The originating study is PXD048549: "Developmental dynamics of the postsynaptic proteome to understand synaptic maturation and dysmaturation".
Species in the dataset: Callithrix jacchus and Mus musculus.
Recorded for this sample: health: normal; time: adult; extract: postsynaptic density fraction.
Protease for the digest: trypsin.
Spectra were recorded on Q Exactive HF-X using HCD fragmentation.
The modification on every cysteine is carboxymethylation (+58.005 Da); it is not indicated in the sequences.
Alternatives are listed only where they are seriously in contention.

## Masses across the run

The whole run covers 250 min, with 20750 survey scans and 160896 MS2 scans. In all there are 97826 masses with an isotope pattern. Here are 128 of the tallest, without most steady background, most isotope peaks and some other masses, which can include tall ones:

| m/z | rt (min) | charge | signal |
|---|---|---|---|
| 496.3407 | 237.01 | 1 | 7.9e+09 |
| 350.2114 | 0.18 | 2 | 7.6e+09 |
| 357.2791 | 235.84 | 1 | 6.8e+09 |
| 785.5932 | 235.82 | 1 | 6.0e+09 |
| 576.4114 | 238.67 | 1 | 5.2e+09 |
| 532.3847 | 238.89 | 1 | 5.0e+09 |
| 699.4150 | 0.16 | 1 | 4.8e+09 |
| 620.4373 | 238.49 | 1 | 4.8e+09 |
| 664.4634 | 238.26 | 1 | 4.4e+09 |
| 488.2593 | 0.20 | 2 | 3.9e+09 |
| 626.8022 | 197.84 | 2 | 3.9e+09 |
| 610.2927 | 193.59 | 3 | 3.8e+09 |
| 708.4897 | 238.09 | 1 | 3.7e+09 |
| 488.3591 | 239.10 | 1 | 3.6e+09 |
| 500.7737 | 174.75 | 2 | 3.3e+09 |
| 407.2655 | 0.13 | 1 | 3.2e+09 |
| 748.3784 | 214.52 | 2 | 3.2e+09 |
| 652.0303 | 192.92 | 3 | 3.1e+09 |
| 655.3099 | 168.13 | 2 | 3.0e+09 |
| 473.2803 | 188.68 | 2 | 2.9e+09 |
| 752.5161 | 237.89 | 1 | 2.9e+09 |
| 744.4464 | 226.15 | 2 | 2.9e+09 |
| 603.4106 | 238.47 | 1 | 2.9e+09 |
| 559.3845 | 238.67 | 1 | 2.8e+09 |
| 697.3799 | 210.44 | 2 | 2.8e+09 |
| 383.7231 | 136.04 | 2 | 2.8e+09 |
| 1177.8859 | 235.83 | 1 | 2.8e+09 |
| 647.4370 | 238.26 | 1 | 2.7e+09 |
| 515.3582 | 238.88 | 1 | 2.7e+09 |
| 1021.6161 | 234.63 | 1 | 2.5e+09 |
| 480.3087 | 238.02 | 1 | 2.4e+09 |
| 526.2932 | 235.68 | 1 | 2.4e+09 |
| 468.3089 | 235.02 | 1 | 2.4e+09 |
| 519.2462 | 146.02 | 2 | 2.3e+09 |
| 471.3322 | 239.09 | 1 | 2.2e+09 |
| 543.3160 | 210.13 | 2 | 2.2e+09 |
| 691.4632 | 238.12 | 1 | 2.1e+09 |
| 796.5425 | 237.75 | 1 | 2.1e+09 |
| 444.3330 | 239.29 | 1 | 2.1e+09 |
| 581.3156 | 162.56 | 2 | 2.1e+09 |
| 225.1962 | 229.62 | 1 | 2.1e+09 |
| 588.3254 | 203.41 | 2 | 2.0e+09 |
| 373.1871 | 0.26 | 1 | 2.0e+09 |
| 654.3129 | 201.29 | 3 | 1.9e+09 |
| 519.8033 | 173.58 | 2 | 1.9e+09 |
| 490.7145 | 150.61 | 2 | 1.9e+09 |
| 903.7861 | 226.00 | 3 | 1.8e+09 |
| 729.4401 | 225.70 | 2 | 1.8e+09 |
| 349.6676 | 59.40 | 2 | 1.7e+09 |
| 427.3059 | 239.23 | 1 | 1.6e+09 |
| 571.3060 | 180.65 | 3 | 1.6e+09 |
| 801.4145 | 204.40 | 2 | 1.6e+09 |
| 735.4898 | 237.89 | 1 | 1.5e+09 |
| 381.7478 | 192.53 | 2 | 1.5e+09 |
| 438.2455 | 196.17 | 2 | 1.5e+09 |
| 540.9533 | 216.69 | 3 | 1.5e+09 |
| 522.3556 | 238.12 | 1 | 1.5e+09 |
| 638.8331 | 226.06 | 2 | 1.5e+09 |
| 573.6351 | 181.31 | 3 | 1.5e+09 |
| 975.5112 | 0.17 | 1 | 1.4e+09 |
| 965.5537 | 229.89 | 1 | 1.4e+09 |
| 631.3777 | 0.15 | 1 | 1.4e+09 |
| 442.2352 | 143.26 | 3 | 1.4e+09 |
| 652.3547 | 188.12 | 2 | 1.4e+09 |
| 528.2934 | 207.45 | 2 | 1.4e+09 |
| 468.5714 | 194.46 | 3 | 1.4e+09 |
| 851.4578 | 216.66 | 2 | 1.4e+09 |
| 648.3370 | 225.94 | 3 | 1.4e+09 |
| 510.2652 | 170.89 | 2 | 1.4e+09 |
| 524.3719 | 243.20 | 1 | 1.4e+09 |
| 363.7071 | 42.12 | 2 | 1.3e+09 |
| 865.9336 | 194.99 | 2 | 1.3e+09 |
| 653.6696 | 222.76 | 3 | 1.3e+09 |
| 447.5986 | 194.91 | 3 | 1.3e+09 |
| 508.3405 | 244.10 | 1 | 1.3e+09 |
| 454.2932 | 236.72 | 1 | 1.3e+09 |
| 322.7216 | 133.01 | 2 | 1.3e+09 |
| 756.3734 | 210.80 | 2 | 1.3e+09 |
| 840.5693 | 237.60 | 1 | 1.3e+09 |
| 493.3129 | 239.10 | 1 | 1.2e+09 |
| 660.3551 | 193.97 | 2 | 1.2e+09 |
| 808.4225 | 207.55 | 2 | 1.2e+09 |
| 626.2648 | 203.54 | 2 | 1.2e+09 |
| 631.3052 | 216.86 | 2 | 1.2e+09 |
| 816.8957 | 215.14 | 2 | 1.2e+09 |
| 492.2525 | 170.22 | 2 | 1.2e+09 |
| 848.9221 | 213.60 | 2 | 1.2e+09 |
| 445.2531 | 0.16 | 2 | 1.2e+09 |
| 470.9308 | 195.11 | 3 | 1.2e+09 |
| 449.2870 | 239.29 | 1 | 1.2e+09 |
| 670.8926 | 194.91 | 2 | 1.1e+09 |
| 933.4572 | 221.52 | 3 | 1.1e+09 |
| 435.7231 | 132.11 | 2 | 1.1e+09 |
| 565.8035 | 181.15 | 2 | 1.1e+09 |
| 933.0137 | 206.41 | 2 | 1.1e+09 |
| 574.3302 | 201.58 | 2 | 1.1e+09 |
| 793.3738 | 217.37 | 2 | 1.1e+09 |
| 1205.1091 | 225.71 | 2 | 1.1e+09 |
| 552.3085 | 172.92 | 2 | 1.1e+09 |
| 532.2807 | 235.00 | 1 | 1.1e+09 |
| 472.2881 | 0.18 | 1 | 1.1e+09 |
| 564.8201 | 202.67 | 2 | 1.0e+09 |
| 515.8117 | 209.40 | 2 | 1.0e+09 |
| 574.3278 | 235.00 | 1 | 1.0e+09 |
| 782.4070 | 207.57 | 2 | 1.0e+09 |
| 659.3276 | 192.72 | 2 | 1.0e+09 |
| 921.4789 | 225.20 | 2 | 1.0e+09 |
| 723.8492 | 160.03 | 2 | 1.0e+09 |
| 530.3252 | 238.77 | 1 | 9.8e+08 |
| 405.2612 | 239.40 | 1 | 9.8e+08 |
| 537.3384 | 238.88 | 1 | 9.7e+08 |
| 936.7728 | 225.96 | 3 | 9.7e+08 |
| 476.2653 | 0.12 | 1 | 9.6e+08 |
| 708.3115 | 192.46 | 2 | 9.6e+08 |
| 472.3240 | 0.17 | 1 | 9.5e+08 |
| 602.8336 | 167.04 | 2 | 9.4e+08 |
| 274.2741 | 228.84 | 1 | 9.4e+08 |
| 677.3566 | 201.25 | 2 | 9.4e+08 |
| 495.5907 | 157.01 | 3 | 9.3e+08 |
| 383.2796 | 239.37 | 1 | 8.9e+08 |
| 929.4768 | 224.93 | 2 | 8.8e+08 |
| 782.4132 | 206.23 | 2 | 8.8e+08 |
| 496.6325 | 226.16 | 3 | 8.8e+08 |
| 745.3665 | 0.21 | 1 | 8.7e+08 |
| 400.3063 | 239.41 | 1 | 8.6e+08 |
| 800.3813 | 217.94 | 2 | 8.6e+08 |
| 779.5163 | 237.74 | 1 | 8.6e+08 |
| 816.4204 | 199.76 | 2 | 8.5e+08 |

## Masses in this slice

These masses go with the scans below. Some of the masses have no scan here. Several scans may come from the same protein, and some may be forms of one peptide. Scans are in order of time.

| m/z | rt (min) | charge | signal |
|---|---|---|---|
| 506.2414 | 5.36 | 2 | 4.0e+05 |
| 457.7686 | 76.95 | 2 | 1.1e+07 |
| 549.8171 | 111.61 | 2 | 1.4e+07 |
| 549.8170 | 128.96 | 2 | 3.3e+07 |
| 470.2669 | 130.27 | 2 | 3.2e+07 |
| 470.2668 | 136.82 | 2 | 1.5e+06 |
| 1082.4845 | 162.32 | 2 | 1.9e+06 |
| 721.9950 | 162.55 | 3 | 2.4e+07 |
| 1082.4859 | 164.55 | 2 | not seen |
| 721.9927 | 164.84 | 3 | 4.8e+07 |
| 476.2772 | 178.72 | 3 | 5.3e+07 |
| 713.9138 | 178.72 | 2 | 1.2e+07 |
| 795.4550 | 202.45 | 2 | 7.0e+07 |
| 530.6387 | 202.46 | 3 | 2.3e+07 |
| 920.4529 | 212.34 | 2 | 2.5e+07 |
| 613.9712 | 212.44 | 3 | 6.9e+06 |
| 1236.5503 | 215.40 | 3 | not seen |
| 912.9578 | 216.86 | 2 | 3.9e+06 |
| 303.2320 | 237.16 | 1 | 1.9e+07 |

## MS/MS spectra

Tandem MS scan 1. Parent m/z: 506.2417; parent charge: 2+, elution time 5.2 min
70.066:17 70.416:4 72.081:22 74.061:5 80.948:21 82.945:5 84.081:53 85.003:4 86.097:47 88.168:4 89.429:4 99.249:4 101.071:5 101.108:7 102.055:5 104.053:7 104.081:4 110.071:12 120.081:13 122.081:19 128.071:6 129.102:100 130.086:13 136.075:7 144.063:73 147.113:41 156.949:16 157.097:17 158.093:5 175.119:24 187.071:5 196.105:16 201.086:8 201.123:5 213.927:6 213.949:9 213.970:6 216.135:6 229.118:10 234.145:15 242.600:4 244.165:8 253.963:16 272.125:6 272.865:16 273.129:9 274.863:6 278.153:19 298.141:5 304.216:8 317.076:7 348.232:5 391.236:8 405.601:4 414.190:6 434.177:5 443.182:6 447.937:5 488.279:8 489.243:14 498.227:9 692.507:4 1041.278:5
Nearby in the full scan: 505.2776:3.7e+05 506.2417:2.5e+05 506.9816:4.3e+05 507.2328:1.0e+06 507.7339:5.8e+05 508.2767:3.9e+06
Leading candidate: no reliable match

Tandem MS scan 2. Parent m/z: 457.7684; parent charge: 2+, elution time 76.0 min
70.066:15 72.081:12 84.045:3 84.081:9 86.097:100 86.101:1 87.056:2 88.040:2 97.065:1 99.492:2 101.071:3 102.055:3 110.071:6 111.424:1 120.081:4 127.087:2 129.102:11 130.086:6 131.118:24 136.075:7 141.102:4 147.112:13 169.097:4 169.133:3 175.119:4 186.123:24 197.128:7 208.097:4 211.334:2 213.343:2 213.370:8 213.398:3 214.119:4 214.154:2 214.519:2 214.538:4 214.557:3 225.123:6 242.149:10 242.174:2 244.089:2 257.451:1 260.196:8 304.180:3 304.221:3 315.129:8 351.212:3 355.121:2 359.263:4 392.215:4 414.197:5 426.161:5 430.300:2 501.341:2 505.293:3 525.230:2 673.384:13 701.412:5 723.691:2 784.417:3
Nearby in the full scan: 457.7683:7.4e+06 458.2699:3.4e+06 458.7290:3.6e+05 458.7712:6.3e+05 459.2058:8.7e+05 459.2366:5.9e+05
Leading candidate: LQGDAAVLK (prob. 99%)
Source protein: Immunoglobulin superfamily member 8 (IGSF8, A0A5F4WKF3)
Fragment annotation:
  86.097 Imm-L/I
  147.112 y1
  673.384 y7
  72.081 Imm-V
  129.102 y1-H2O
  242.149 b2
  84.081 Imm-K-NH3
  260.196 y2
  315.129 internal GDAA
  130.086 y1-NH3
  225.123 b2-NH3
  414.197 b4
  392.215 y8-H2O²⁺
  359.263 y3
  84.045 Imm-Q-NH3
  784.417 y8-NH3
  101.071 Imm-Q
  214.154 a2
  501.341 y5
  88.040 Imm-D
  430.300 y4

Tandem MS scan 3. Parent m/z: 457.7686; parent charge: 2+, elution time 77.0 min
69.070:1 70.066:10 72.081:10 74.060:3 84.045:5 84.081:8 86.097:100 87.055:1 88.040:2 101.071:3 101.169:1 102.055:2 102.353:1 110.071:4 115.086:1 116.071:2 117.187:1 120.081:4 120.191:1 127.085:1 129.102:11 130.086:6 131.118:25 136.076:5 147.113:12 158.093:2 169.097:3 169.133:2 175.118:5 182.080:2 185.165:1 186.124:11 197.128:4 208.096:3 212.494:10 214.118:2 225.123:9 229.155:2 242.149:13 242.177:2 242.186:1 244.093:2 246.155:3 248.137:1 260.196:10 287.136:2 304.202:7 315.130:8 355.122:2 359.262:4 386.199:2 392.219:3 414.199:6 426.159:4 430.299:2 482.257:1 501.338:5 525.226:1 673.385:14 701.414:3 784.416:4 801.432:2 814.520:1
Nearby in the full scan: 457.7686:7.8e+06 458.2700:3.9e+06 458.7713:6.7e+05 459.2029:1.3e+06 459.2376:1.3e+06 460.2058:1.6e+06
The same precursor as scan 2. Shared peaks include that scan's b2, b4, y1, y2, y3, y4, y5 and y7.
Leading candidate: LQGDAAVLK (prob. 99%)
Source protein: Immunoglobulin superfamily member 8 (IGSF8, A0A5F4WKF3)
Fragment annotation:
  86.097 Imm-L/I
  673.385 y7
  242.149 b2
  147.113 y1
  129.102 y1-H2O
  72.081 Imm-V
  260.196 y2
  225.123 b2-NH3
  84.081 Imm-K-NH3
  315.130 internal GDAA
  414.199 b4
  130.086 y1-NH3
  501.338 y5
  84.045 Imm-Q-NH3
  359.262 y3
  784.416 y8-NH3
  392.219 y8-H2O²⁺
  101.071 Imm-Q
  88.040 Imm-D
  386.199 a4
  244.093 internal GDA
  430.299 y4
  242.186 y2-H2O

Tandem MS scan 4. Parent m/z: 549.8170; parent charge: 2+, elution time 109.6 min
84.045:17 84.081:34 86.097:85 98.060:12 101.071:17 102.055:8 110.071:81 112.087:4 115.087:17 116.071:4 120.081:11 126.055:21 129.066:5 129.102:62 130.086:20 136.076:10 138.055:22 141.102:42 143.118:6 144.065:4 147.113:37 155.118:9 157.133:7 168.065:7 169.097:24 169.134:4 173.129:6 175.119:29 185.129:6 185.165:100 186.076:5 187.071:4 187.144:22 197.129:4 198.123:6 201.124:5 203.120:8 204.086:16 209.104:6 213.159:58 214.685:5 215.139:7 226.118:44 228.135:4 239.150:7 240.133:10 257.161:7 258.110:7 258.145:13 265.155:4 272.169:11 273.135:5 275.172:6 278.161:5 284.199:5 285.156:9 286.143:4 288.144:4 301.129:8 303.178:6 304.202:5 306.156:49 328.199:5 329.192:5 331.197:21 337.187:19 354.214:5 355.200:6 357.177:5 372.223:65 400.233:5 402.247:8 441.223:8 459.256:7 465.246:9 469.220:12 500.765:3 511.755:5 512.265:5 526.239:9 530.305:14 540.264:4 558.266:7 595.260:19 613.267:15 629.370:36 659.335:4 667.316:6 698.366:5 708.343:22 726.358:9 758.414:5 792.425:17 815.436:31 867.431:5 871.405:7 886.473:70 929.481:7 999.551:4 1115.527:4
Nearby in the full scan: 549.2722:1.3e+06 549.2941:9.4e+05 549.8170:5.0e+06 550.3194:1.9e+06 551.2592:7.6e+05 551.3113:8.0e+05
Leading candidate: VLAGEVQVQR (prob. 99%)
Source protein: Immunoglobulin superfamily member 8 (IGSF8, A0A5F4WKF3)
Fragment annotation:
  185.165 a2
  86.097 Imm-L/I
  886.473 y8
  213.159 b2
  629.370 y5
  815.436 y7
  175.119 y1
  101.071 Imm-Q
  84.045 Imm-E-H2O
  530.305 y4
  102.055 Imm-E
  402.247 y3
  258.110 internal AGE
  303.178 y2
  357.177 internal EVQ
  284.199 b3
  758.414 y6
  999.551 y9
  112.087 Imm-R-NH3

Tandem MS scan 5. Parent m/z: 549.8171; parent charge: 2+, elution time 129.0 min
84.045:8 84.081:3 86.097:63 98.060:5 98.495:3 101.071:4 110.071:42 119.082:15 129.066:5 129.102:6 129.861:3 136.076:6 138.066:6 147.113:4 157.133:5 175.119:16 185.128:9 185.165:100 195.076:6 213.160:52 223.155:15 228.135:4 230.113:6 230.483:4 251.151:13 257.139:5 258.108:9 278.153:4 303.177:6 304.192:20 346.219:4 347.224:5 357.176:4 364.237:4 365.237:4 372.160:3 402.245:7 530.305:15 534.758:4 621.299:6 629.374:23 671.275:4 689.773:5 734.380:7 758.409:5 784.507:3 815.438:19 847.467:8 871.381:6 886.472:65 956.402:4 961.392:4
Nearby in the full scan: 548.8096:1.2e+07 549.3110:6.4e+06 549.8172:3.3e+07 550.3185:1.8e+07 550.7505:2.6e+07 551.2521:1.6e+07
The same precursor as scan 4, but 19 min later. Recurring here: that scan's y1, y2, y3, y4, y5, y6, y7 and y8.
Leading candidate: VLAGEVQVQR (prob. 99%)
Source protein: Immunoglobulin superfamily member 8 (IGSF8, A0A5F4WKF3)
Fragment annotation:
  185.165 a2
  886.472 y8
  86.097 Imm-L/I
  213.160 b2
  629.374 y5
  815.438 y7
  175.119 y1
  530.305 y4
  185.128 internal LA
  258.108 internal AGE
  84.045 Imm-E-H2O
  402.245 y3
  303.177 y2
  129.066 internal AG
  157.133 internal LA-CO
  758.409 y6
  357.176 internal EVQ
  101.071 Imm-Q
  228.135 internal VQ

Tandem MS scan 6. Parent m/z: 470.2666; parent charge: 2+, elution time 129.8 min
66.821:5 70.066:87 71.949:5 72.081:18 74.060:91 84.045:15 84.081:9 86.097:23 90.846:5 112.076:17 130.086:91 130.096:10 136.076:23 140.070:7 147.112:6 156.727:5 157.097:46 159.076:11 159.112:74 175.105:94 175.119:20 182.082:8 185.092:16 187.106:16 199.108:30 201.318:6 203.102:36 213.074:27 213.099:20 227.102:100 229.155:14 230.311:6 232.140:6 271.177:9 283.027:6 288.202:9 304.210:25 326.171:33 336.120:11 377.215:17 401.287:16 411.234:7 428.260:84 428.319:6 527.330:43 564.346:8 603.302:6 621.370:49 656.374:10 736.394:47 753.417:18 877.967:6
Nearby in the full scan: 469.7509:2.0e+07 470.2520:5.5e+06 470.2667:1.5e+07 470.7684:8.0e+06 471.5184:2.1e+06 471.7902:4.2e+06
Leading candidate: SVPEVPVGR (prob. 99%)
Source protein: Immunoglobulin superfamily member 8 (IGSF8, A0A5F4WKF3)
Fragment annotation:
  70.066 Imm-P
  428.260 y4
  159.112 a2
  736.394 y7-NH3
  527.330 y5
  326.171 internal VPE
  175.119 y1
  72.081 Imm-V
  753.417 y7
  377.215 y7²⁺
  187.106 b2
  84.045 Imm-E-H2O
  656.374 y6
  411.234 y4-NH3
  232.140 y2

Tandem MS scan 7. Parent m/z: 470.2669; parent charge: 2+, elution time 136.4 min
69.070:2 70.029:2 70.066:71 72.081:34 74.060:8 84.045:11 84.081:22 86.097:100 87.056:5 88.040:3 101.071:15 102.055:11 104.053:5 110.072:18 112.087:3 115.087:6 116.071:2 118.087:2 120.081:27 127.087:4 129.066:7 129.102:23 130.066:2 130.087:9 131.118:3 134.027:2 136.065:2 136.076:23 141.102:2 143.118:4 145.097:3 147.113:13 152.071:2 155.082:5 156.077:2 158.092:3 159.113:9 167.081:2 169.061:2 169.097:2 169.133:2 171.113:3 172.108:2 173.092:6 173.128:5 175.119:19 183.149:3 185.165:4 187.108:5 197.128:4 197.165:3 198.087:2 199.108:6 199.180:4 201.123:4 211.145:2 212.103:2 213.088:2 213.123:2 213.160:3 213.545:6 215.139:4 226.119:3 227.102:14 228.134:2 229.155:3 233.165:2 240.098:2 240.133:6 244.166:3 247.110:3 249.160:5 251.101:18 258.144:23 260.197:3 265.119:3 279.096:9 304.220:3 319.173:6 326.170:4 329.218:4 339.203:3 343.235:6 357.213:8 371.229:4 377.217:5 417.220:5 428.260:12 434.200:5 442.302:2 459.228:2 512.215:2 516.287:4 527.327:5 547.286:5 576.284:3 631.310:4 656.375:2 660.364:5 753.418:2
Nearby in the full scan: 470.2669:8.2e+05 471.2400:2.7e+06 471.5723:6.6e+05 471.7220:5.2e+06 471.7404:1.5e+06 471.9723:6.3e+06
The same precursor as scan 6, but 7 min later. Recurring here: that scan's b2, y1, y4, y5, y6, y7 and y7²⁺.
Leading candidate: SVPEVPVGR (prob. 99%)
Source protein: Immunoglobulin superfamily member 8 (IGSF8, A0A5F4WKF3)
Fragment annotation:
  70.066 Imm-P
  72.081 Imm-V
  175.119 y1
  428.260 y4
  102.055 Imm-E
  84.045 Imm-E-H2O
  159.113 a2
  527.327 y5
  377.217 y7²⁺
  187.108 b2
  326.170 internal VPE
  158.092 y1-NH3
  112.087 Imm-R-NH3
  753.418 y7
  656.375 y6
  169.097 b2-H2O

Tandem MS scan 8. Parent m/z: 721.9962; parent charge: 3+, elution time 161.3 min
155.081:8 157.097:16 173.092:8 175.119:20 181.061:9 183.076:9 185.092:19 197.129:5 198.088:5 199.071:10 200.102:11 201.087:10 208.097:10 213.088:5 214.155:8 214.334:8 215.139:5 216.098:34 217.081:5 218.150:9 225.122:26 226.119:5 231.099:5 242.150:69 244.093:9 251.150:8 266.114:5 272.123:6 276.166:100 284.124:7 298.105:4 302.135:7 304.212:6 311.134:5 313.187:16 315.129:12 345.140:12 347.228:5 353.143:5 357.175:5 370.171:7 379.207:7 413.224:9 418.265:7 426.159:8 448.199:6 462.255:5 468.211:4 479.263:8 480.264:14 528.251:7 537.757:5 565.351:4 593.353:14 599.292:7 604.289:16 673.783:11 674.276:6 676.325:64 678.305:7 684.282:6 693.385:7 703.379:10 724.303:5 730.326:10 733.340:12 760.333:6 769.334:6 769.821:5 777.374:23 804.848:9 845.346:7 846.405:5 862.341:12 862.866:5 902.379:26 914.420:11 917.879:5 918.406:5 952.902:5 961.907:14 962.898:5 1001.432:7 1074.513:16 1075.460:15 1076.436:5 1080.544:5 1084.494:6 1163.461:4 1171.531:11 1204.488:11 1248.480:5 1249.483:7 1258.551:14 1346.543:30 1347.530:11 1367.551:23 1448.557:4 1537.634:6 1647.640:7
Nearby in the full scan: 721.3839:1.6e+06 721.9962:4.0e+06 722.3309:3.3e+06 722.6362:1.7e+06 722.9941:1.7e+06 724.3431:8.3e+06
Leading candidate: LQAQDAGIYECHTPSTDTR (prob. 90%)
Source protein: Immunoglobulin superfamily member 8 (IGSF8, A0A5F4WKF3)
Fragment annotation:
  276.166 y2
  242.150 b2
  676.325 y6
  225.122 b2-NH3
  1367.551 y11
  777.374 y7
  175.119 y1
  313.187 b3
  1075.460 y9
  961.907 y17²⁺
  315.129 internal AQD
  1204.488 y10
  914.420 y8
  244.093 internal DAG
  804.848 y14²⁺
  214.155 a2
  684.282 y11²⁺
  760.333 y7-NH3
  769.334 y13²⁺
  1537.634 y13
  917.879 y16-NH3²⁺
  952.902 y17-H2O²⁺
  357.175 internal DAGI
Looks chimeric with: SPSSCNDLYATVK [z=2] - b2 185.092, b3 272.123, y3 347.228, y4 418.265, y9 1084.494, y10 1171.531

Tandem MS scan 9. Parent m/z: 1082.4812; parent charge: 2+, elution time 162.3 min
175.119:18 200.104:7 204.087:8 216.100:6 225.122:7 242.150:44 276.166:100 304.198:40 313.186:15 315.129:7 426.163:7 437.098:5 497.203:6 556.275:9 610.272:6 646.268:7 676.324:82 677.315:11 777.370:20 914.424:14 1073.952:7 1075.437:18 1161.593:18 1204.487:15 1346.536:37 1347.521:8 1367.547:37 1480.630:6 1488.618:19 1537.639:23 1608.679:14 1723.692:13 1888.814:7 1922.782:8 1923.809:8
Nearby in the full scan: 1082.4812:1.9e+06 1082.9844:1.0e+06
The same neutral mass as scan 8, in a different charge state. The peaks in common include that scan's y2, y6, y7, y8, y9, y10, y11 and y13.
Leading candidate: LQAQDAGIYECHTPSTDTR (prob. 99%)
Source protein: Immunoglobulin superfamily member 8 (IGSF8, A0A5F4WKF3)
Fragment annotation:
  276.166 y2
  676.324 y6
  242.150 b2
  1367.547 y11
  1537.639 y13
  777.370 y7
  1488.618 b13
  1075.437 y9
  175.119 y1
  1204.487 y10
  313.186 b3
  1608.679 y14
  914.424 y8
  1723.692 y15
  556.275 b5
  1922.782 y17
  315.129 internal AQD
  1073.952 p-NH3²⁺
  225.122 b2-NH3
  1888.814 b17
  200.104 internal QA
  610.272 b6-NH3
  1480.630 y12

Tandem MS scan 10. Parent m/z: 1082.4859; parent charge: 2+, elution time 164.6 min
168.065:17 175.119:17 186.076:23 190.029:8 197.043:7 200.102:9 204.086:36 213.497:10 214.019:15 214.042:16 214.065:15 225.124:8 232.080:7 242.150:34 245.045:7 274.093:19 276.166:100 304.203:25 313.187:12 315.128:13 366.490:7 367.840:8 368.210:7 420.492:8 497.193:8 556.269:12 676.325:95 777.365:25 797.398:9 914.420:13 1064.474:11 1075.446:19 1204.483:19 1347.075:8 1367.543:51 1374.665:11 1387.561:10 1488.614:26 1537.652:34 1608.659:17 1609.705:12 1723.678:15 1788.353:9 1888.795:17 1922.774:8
Same precursor as scan 9, but 2 min later. The peaks in common include that scan's y2, y6, y7, y8, y9, y10, y11 and y13.
Leading candidate: LQAQDAGIYECHTPSTDTR (prob. 99%)
Source protein: Immunoglobulin superfamily member 8 (IGSF8, A0A5F4WKF3)
Fragment annotation:
  276.166 y2
  676.325 y6
  1367.543 y11
  1537.652 y13
  242.150 b2
  1488.614 b13
  777.365 y7
  1204.483 y10
  1075.446 y9
  1888.795 b17
  175.119 y1
  315.128 internal AQD
  914.420 y8
  556.269 b5
  313.187 b3
  200.102 internal QA
  225.124 b2-NH3

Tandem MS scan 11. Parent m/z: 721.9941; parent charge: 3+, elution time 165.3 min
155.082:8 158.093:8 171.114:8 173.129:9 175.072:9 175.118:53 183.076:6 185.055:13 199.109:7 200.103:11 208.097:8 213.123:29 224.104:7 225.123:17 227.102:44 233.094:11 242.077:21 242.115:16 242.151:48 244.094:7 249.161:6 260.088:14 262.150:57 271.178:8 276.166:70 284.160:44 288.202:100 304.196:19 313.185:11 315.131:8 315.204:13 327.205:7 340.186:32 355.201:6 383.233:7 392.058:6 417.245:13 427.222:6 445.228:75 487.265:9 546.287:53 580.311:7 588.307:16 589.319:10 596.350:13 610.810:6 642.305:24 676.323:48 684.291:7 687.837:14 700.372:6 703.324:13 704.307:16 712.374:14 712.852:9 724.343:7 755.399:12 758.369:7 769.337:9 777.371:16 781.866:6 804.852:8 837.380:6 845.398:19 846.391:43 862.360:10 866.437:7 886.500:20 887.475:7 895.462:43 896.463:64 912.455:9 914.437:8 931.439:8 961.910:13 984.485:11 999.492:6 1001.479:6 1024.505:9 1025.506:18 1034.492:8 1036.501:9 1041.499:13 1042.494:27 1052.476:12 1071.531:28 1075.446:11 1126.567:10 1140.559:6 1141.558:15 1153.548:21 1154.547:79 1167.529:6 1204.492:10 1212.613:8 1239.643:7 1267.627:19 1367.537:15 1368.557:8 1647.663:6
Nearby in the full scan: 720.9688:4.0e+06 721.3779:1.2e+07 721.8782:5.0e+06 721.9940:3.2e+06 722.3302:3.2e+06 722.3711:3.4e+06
Same neutral mass as scan 10, in a different charge state. Recurring here: that scan's y1, y2, y6, y7, y8, y9, y10 and y11.
Leading candidate: LQAQDAGIYECHTPSTDTR (prob. 99%)
Source protein: Immunoglobulin superfamily member 8 (IGSF8, A0A5F4WKF3)
Fragment annotation:
  276.166 y2
  175.118 y1
  676.323 y6
  242.151 b2
  225.123 b2-NH3
  777.371 y7
  1367.537 y11
  961.910 y17²⁺
  1075.446 y9
  313.185 b3
  1204.492 y10
  862.360 y15²⁺
  769.337 y13²⁺
  158.093 y1-NH3
  914.437 y8
  315.131 internal AQD
  804.852 y14²⁺
  244.094 internal DAG
  684.291 y11²⁺

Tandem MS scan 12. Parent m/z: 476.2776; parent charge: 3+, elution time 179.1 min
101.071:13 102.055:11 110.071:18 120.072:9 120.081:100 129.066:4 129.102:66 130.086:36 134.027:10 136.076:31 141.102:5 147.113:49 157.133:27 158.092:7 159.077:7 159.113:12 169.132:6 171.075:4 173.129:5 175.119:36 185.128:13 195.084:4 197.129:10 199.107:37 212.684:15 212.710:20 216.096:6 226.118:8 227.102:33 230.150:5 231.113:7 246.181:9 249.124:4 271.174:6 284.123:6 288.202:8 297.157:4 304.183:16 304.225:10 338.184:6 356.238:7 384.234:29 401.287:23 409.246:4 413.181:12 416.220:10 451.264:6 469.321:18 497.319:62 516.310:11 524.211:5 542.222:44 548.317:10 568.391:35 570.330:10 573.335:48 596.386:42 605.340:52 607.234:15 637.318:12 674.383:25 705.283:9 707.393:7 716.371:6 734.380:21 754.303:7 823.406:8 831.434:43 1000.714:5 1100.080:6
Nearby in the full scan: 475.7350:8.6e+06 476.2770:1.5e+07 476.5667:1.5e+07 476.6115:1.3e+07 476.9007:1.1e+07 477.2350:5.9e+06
Leading candidate: RQVLVPEGPLYR (prob. 99%)
Source protein: Immunoglobulin superfamily member 8 (IGSF8, A0A5F4WKF3)
Fragment annotation:
  497.319 b4
  605.340 y5
  831.434 y7
  596.386 b5
  175.119 y1
  568.391 a5
  136.076 Imm-Y
  384.234 b3
  734.380 y6
  469.321 a4
  101.071 Imm-Q
  102.055 Imm-E
  548.317 y4
  416.220 y7²⁺
  158.092 y1-NH3
  356.238 a3
  451.264 y3
  716.371 y6-H2O
  338.184 y2
  284.123 internal PEG

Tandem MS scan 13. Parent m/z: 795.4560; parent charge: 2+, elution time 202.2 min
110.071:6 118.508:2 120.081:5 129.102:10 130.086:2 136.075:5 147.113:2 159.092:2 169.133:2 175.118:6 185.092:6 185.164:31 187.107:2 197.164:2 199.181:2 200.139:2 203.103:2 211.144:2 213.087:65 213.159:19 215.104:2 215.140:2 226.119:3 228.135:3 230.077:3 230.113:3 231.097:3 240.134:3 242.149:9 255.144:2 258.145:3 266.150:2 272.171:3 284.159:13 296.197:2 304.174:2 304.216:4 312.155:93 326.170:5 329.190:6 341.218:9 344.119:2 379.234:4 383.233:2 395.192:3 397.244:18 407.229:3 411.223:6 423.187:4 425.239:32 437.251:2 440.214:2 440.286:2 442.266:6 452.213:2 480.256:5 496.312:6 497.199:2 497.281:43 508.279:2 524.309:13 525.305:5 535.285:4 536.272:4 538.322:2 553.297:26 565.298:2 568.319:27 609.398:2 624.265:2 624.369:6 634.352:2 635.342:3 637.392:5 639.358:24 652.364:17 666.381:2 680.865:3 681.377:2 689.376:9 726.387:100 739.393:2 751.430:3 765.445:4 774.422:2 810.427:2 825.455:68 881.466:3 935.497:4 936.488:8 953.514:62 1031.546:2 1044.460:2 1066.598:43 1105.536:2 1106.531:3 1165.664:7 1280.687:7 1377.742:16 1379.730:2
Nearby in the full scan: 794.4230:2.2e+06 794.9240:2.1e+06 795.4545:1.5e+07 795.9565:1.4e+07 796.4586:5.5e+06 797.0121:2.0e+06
Leading candidate: VLPDVLQVSAAPAGPR (prob. 99%)
Source protein: Immunoglobulin superfamily member 8 (IGSF8, A0A5F4WKF3)
Fragment annotation:
  726.387 y8
  312.155 internal PDV
  825.455 y9
  213.087 internal PD
  953.514 y10
  1066.598 y11
  497.281 y5
  425.239 b4
  185.164 a2
  568.319 y6
  553.297 internal PDVLQ
  639.358 y7
  213.159 b2
  397.244 a4
  652.364 internal PDVLQV
  1377.742 y14
  524.309 b5
  242.149 internal LQ
  341.218 internal VLQ
  689.376 y14²⁺
  936.488 y10-NH3
  1280.687 y13
  1165.664 y12
  185.092 internal PD-CO
  496.312 a5
  329.190 y3
  175.118 y1
  480.256 y5-NH3
  326.170 internal LPD
  637.392 b6
  935.497 y10-H2O
  765.445 b7
  272.171 y2
  228.135 internal QV
  258.145 internal VSA
  230.113 internal SAA
  407.229 b4-H2O
  240.134 internal AAP
  680.865 y14-NH3²⁺
  226.119 internal PAG
  440.286 internal VLQV
  609.398 a6
  187.107 internal VS
  200.139 internal QV-CO
  255.144 y2-NH3
  211.144 internal LP
  215.104 internal DV

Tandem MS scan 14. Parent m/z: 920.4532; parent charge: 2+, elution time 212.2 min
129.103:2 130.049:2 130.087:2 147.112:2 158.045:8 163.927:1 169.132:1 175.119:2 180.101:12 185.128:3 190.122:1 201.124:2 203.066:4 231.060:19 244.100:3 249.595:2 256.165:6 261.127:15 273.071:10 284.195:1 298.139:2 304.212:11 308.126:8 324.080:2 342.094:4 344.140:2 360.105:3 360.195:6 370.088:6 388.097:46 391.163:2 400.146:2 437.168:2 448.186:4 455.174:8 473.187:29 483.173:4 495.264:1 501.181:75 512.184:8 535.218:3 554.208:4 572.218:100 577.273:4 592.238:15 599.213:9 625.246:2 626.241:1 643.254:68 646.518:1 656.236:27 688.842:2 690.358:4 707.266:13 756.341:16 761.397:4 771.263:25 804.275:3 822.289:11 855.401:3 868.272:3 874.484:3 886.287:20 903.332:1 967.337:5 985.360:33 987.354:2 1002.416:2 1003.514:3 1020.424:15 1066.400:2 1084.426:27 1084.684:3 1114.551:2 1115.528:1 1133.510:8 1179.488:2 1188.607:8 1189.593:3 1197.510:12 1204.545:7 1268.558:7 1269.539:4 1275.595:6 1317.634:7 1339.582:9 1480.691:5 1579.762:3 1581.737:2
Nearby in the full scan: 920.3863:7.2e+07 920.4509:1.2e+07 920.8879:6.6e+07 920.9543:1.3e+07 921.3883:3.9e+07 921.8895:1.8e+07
Leading candidate: LM(+15.99)VYEGQELALGCLAR (prob. 90%)
Source protein: Immunoglobulin superfamily member 8 (IGSF8, A0A5F4WKF3)
Fragment annotation:
  261.127 b2
  1188.607 y11
  1133.510 b10-NH3
  1317.634 y12
  360.195 b3
  1480.691 y13
  690.358 y6
  577.273 y5
  761.397 y7
  1579.762 y14
  855.401 y15-NH3²⁺
  1003.514 y9
  874.484 y8
  1114.551 y10-NH3
  175.119 y1

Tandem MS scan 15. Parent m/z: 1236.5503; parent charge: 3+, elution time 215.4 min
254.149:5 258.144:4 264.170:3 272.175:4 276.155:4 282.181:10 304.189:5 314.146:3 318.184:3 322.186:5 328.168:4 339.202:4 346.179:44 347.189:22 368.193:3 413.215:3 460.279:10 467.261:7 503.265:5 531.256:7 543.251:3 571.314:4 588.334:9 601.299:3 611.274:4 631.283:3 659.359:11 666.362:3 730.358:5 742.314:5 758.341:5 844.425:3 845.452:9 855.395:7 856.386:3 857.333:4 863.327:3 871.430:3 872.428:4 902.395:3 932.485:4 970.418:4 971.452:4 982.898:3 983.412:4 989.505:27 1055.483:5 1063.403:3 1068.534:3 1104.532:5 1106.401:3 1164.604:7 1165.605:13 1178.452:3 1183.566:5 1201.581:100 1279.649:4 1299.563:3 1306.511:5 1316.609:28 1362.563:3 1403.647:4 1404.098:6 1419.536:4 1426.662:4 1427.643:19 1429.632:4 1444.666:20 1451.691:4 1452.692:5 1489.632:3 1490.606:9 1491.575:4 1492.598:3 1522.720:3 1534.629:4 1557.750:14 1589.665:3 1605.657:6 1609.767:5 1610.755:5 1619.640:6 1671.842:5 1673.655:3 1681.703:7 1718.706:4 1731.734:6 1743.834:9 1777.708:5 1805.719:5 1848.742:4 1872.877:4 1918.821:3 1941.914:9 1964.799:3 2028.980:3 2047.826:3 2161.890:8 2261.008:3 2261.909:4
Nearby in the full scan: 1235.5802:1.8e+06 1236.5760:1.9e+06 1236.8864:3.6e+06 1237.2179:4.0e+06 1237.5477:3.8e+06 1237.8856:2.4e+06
Leading candidate: M(+15.99)VVGGAQAGDAGTYHCTAAEWIQDPDGSWAQIAEK (prob. 99%)
Source protein: Immunoglobulin superfamily member 8 (IGSF8, A0A5F4WKF3)
Fragment annotation:
  1201.581 y11
  346.179 b3
  1316.609 y12
  989.505 y9
  347.189 y3
  1444.666 y13
  1427.643 y13-NH3
  1557.750 y14
  460.279 y4
  282.181 b3-CH4SO
  1743.834 y15
  588.334 y5
  845.452 y7
  531.256 b6
  467.261 b6-CH4SO
  1104.532 y10
  1183.566 y11-H2O
  503.265 a6
  730.358 b8
  1426.662 y13-H2O
  872.428 y15²⁺
  1872.877 y16
  339.202 b4-CH4SO
  932.485 y8
  276.155 y2
  258.144 y2-H2O
  571.314 y5-NH3
  328.168 b3-H2O
  902.395 b10
  601.299 y11²⁺
  1489.632 y27²⁺
  1964.799 b20
  982.898 b20²⁺
  314.146 internal GGAQ
  318.184 a3
  1299.563 y12-NH3

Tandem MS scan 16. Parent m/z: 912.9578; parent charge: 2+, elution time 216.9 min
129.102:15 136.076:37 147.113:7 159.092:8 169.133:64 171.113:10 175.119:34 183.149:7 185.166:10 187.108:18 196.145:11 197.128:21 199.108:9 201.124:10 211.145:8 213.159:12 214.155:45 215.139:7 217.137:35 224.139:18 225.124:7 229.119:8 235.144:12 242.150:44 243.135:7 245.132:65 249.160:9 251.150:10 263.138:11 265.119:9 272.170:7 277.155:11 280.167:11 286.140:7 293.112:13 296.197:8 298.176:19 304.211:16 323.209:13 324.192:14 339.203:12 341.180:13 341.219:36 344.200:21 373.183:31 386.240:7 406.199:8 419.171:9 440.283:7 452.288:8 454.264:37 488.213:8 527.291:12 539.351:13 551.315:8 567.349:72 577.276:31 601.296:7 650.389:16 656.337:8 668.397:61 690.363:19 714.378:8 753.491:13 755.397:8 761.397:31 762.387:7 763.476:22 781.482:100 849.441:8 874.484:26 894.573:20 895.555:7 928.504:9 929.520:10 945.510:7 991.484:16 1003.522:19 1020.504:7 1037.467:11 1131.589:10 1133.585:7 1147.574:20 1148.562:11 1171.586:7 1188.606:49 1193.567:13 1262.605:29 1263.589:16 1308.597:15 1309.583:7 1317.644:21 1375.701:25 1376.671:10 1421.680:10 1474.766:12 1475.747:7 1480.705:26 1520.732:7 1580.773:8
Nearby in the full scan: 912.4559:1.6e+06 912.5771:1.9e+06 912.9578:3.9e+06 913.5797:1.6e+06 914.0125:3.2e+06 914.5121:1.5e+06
Leading candidate: LMVYEGQELALGCLAR via the M+1 peak (prob. 99%)
Source protein: Immunoglobulin superfamily member 8 (IGSF8, A0A5F4WKF3)
Fragment annotation:
  245.132 b2
  1188.606 y11
  242.150 internal ALG
  136.076 Imm-Y
  217.137 a2
  175.119 y1
  761.397 y7
  577.276 y5
  1480.705 y13
  874.484 y8
  1317.644 y12
  344.200 b3
  1003.522 y9
  690.363 y6
  1131.589 y10
  1171.586 y11-NH3

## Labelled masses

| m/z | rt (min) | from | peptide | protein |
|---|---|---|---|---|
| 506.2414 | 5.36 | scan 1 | unknown | - |
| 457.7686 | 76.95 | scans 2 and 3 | LQGDAAVLK | IGSF8 |
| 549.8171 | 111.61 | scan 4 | VLAGEVQVQR | IGSF8 |
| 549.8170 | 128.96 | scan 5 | VLAGEVQVQR | IGSF8 |
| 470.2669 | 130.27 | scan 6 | SVPEVPVGR | IGSF8 |
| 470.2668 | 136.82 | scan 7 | SVPEVPVGR | IGSF8 |
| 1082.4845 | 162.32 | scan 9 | LQAQDAGIYECHTPSTDTR | IGSF8 |
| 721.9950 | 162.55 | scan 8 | LQAQDAGIYECHTPSTDTR | IGSF8 |
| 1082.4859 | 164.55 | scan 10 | LQAQDAGIYECHTPSTDTR | IGSF8 |
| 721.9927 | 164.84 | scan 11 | LQAQDAGIYECHTPSTDTR | IGSF8 |
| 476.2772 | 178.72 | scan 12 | RQVLVPEGPLYR | IGSF8 |
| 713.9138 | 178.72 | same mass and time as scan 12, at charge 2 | RQVLVPEGPLYR | IGSF8 |
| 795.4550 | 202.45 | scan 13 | VLPDVLQVSAAPAGPR | IGSF8 |
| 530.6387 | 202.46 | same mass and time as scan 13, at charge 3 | VLPDVLQVSAAPAGPR | IGSF8 |
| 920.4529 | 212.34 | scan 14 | LM(+15.99)VYEGQELALGCLAR | IGSF8 |
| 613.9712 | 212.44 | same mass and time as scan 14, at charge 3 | LM(+15.99)VYEGQELALGCLAR | IGSF8 |
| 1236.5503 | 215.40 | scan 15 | M(+15.99)VVGGAQAGDAGTYHCTAAEWIQDPDGSWAQIAEK | IGSF8 |
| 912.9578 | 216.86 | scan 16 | LMVYEGQELALGCLAR via the M+1 peak | IGSF8 |
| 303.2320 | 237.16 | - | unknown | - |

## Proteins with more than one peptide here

- Scans 2, 3, 4, 5, 6, 7, 8, 9, 10, 11, 12, 13, 14, 15 and 16: 8 peptides of Immunoglobulin superfamily member 8 (IGSF8, A0A5F4WKF3). These scans cover residues 104-115, 171-189, 193-211, 224-239, 250-265, 281-289 and 331-365 of its 689 residues.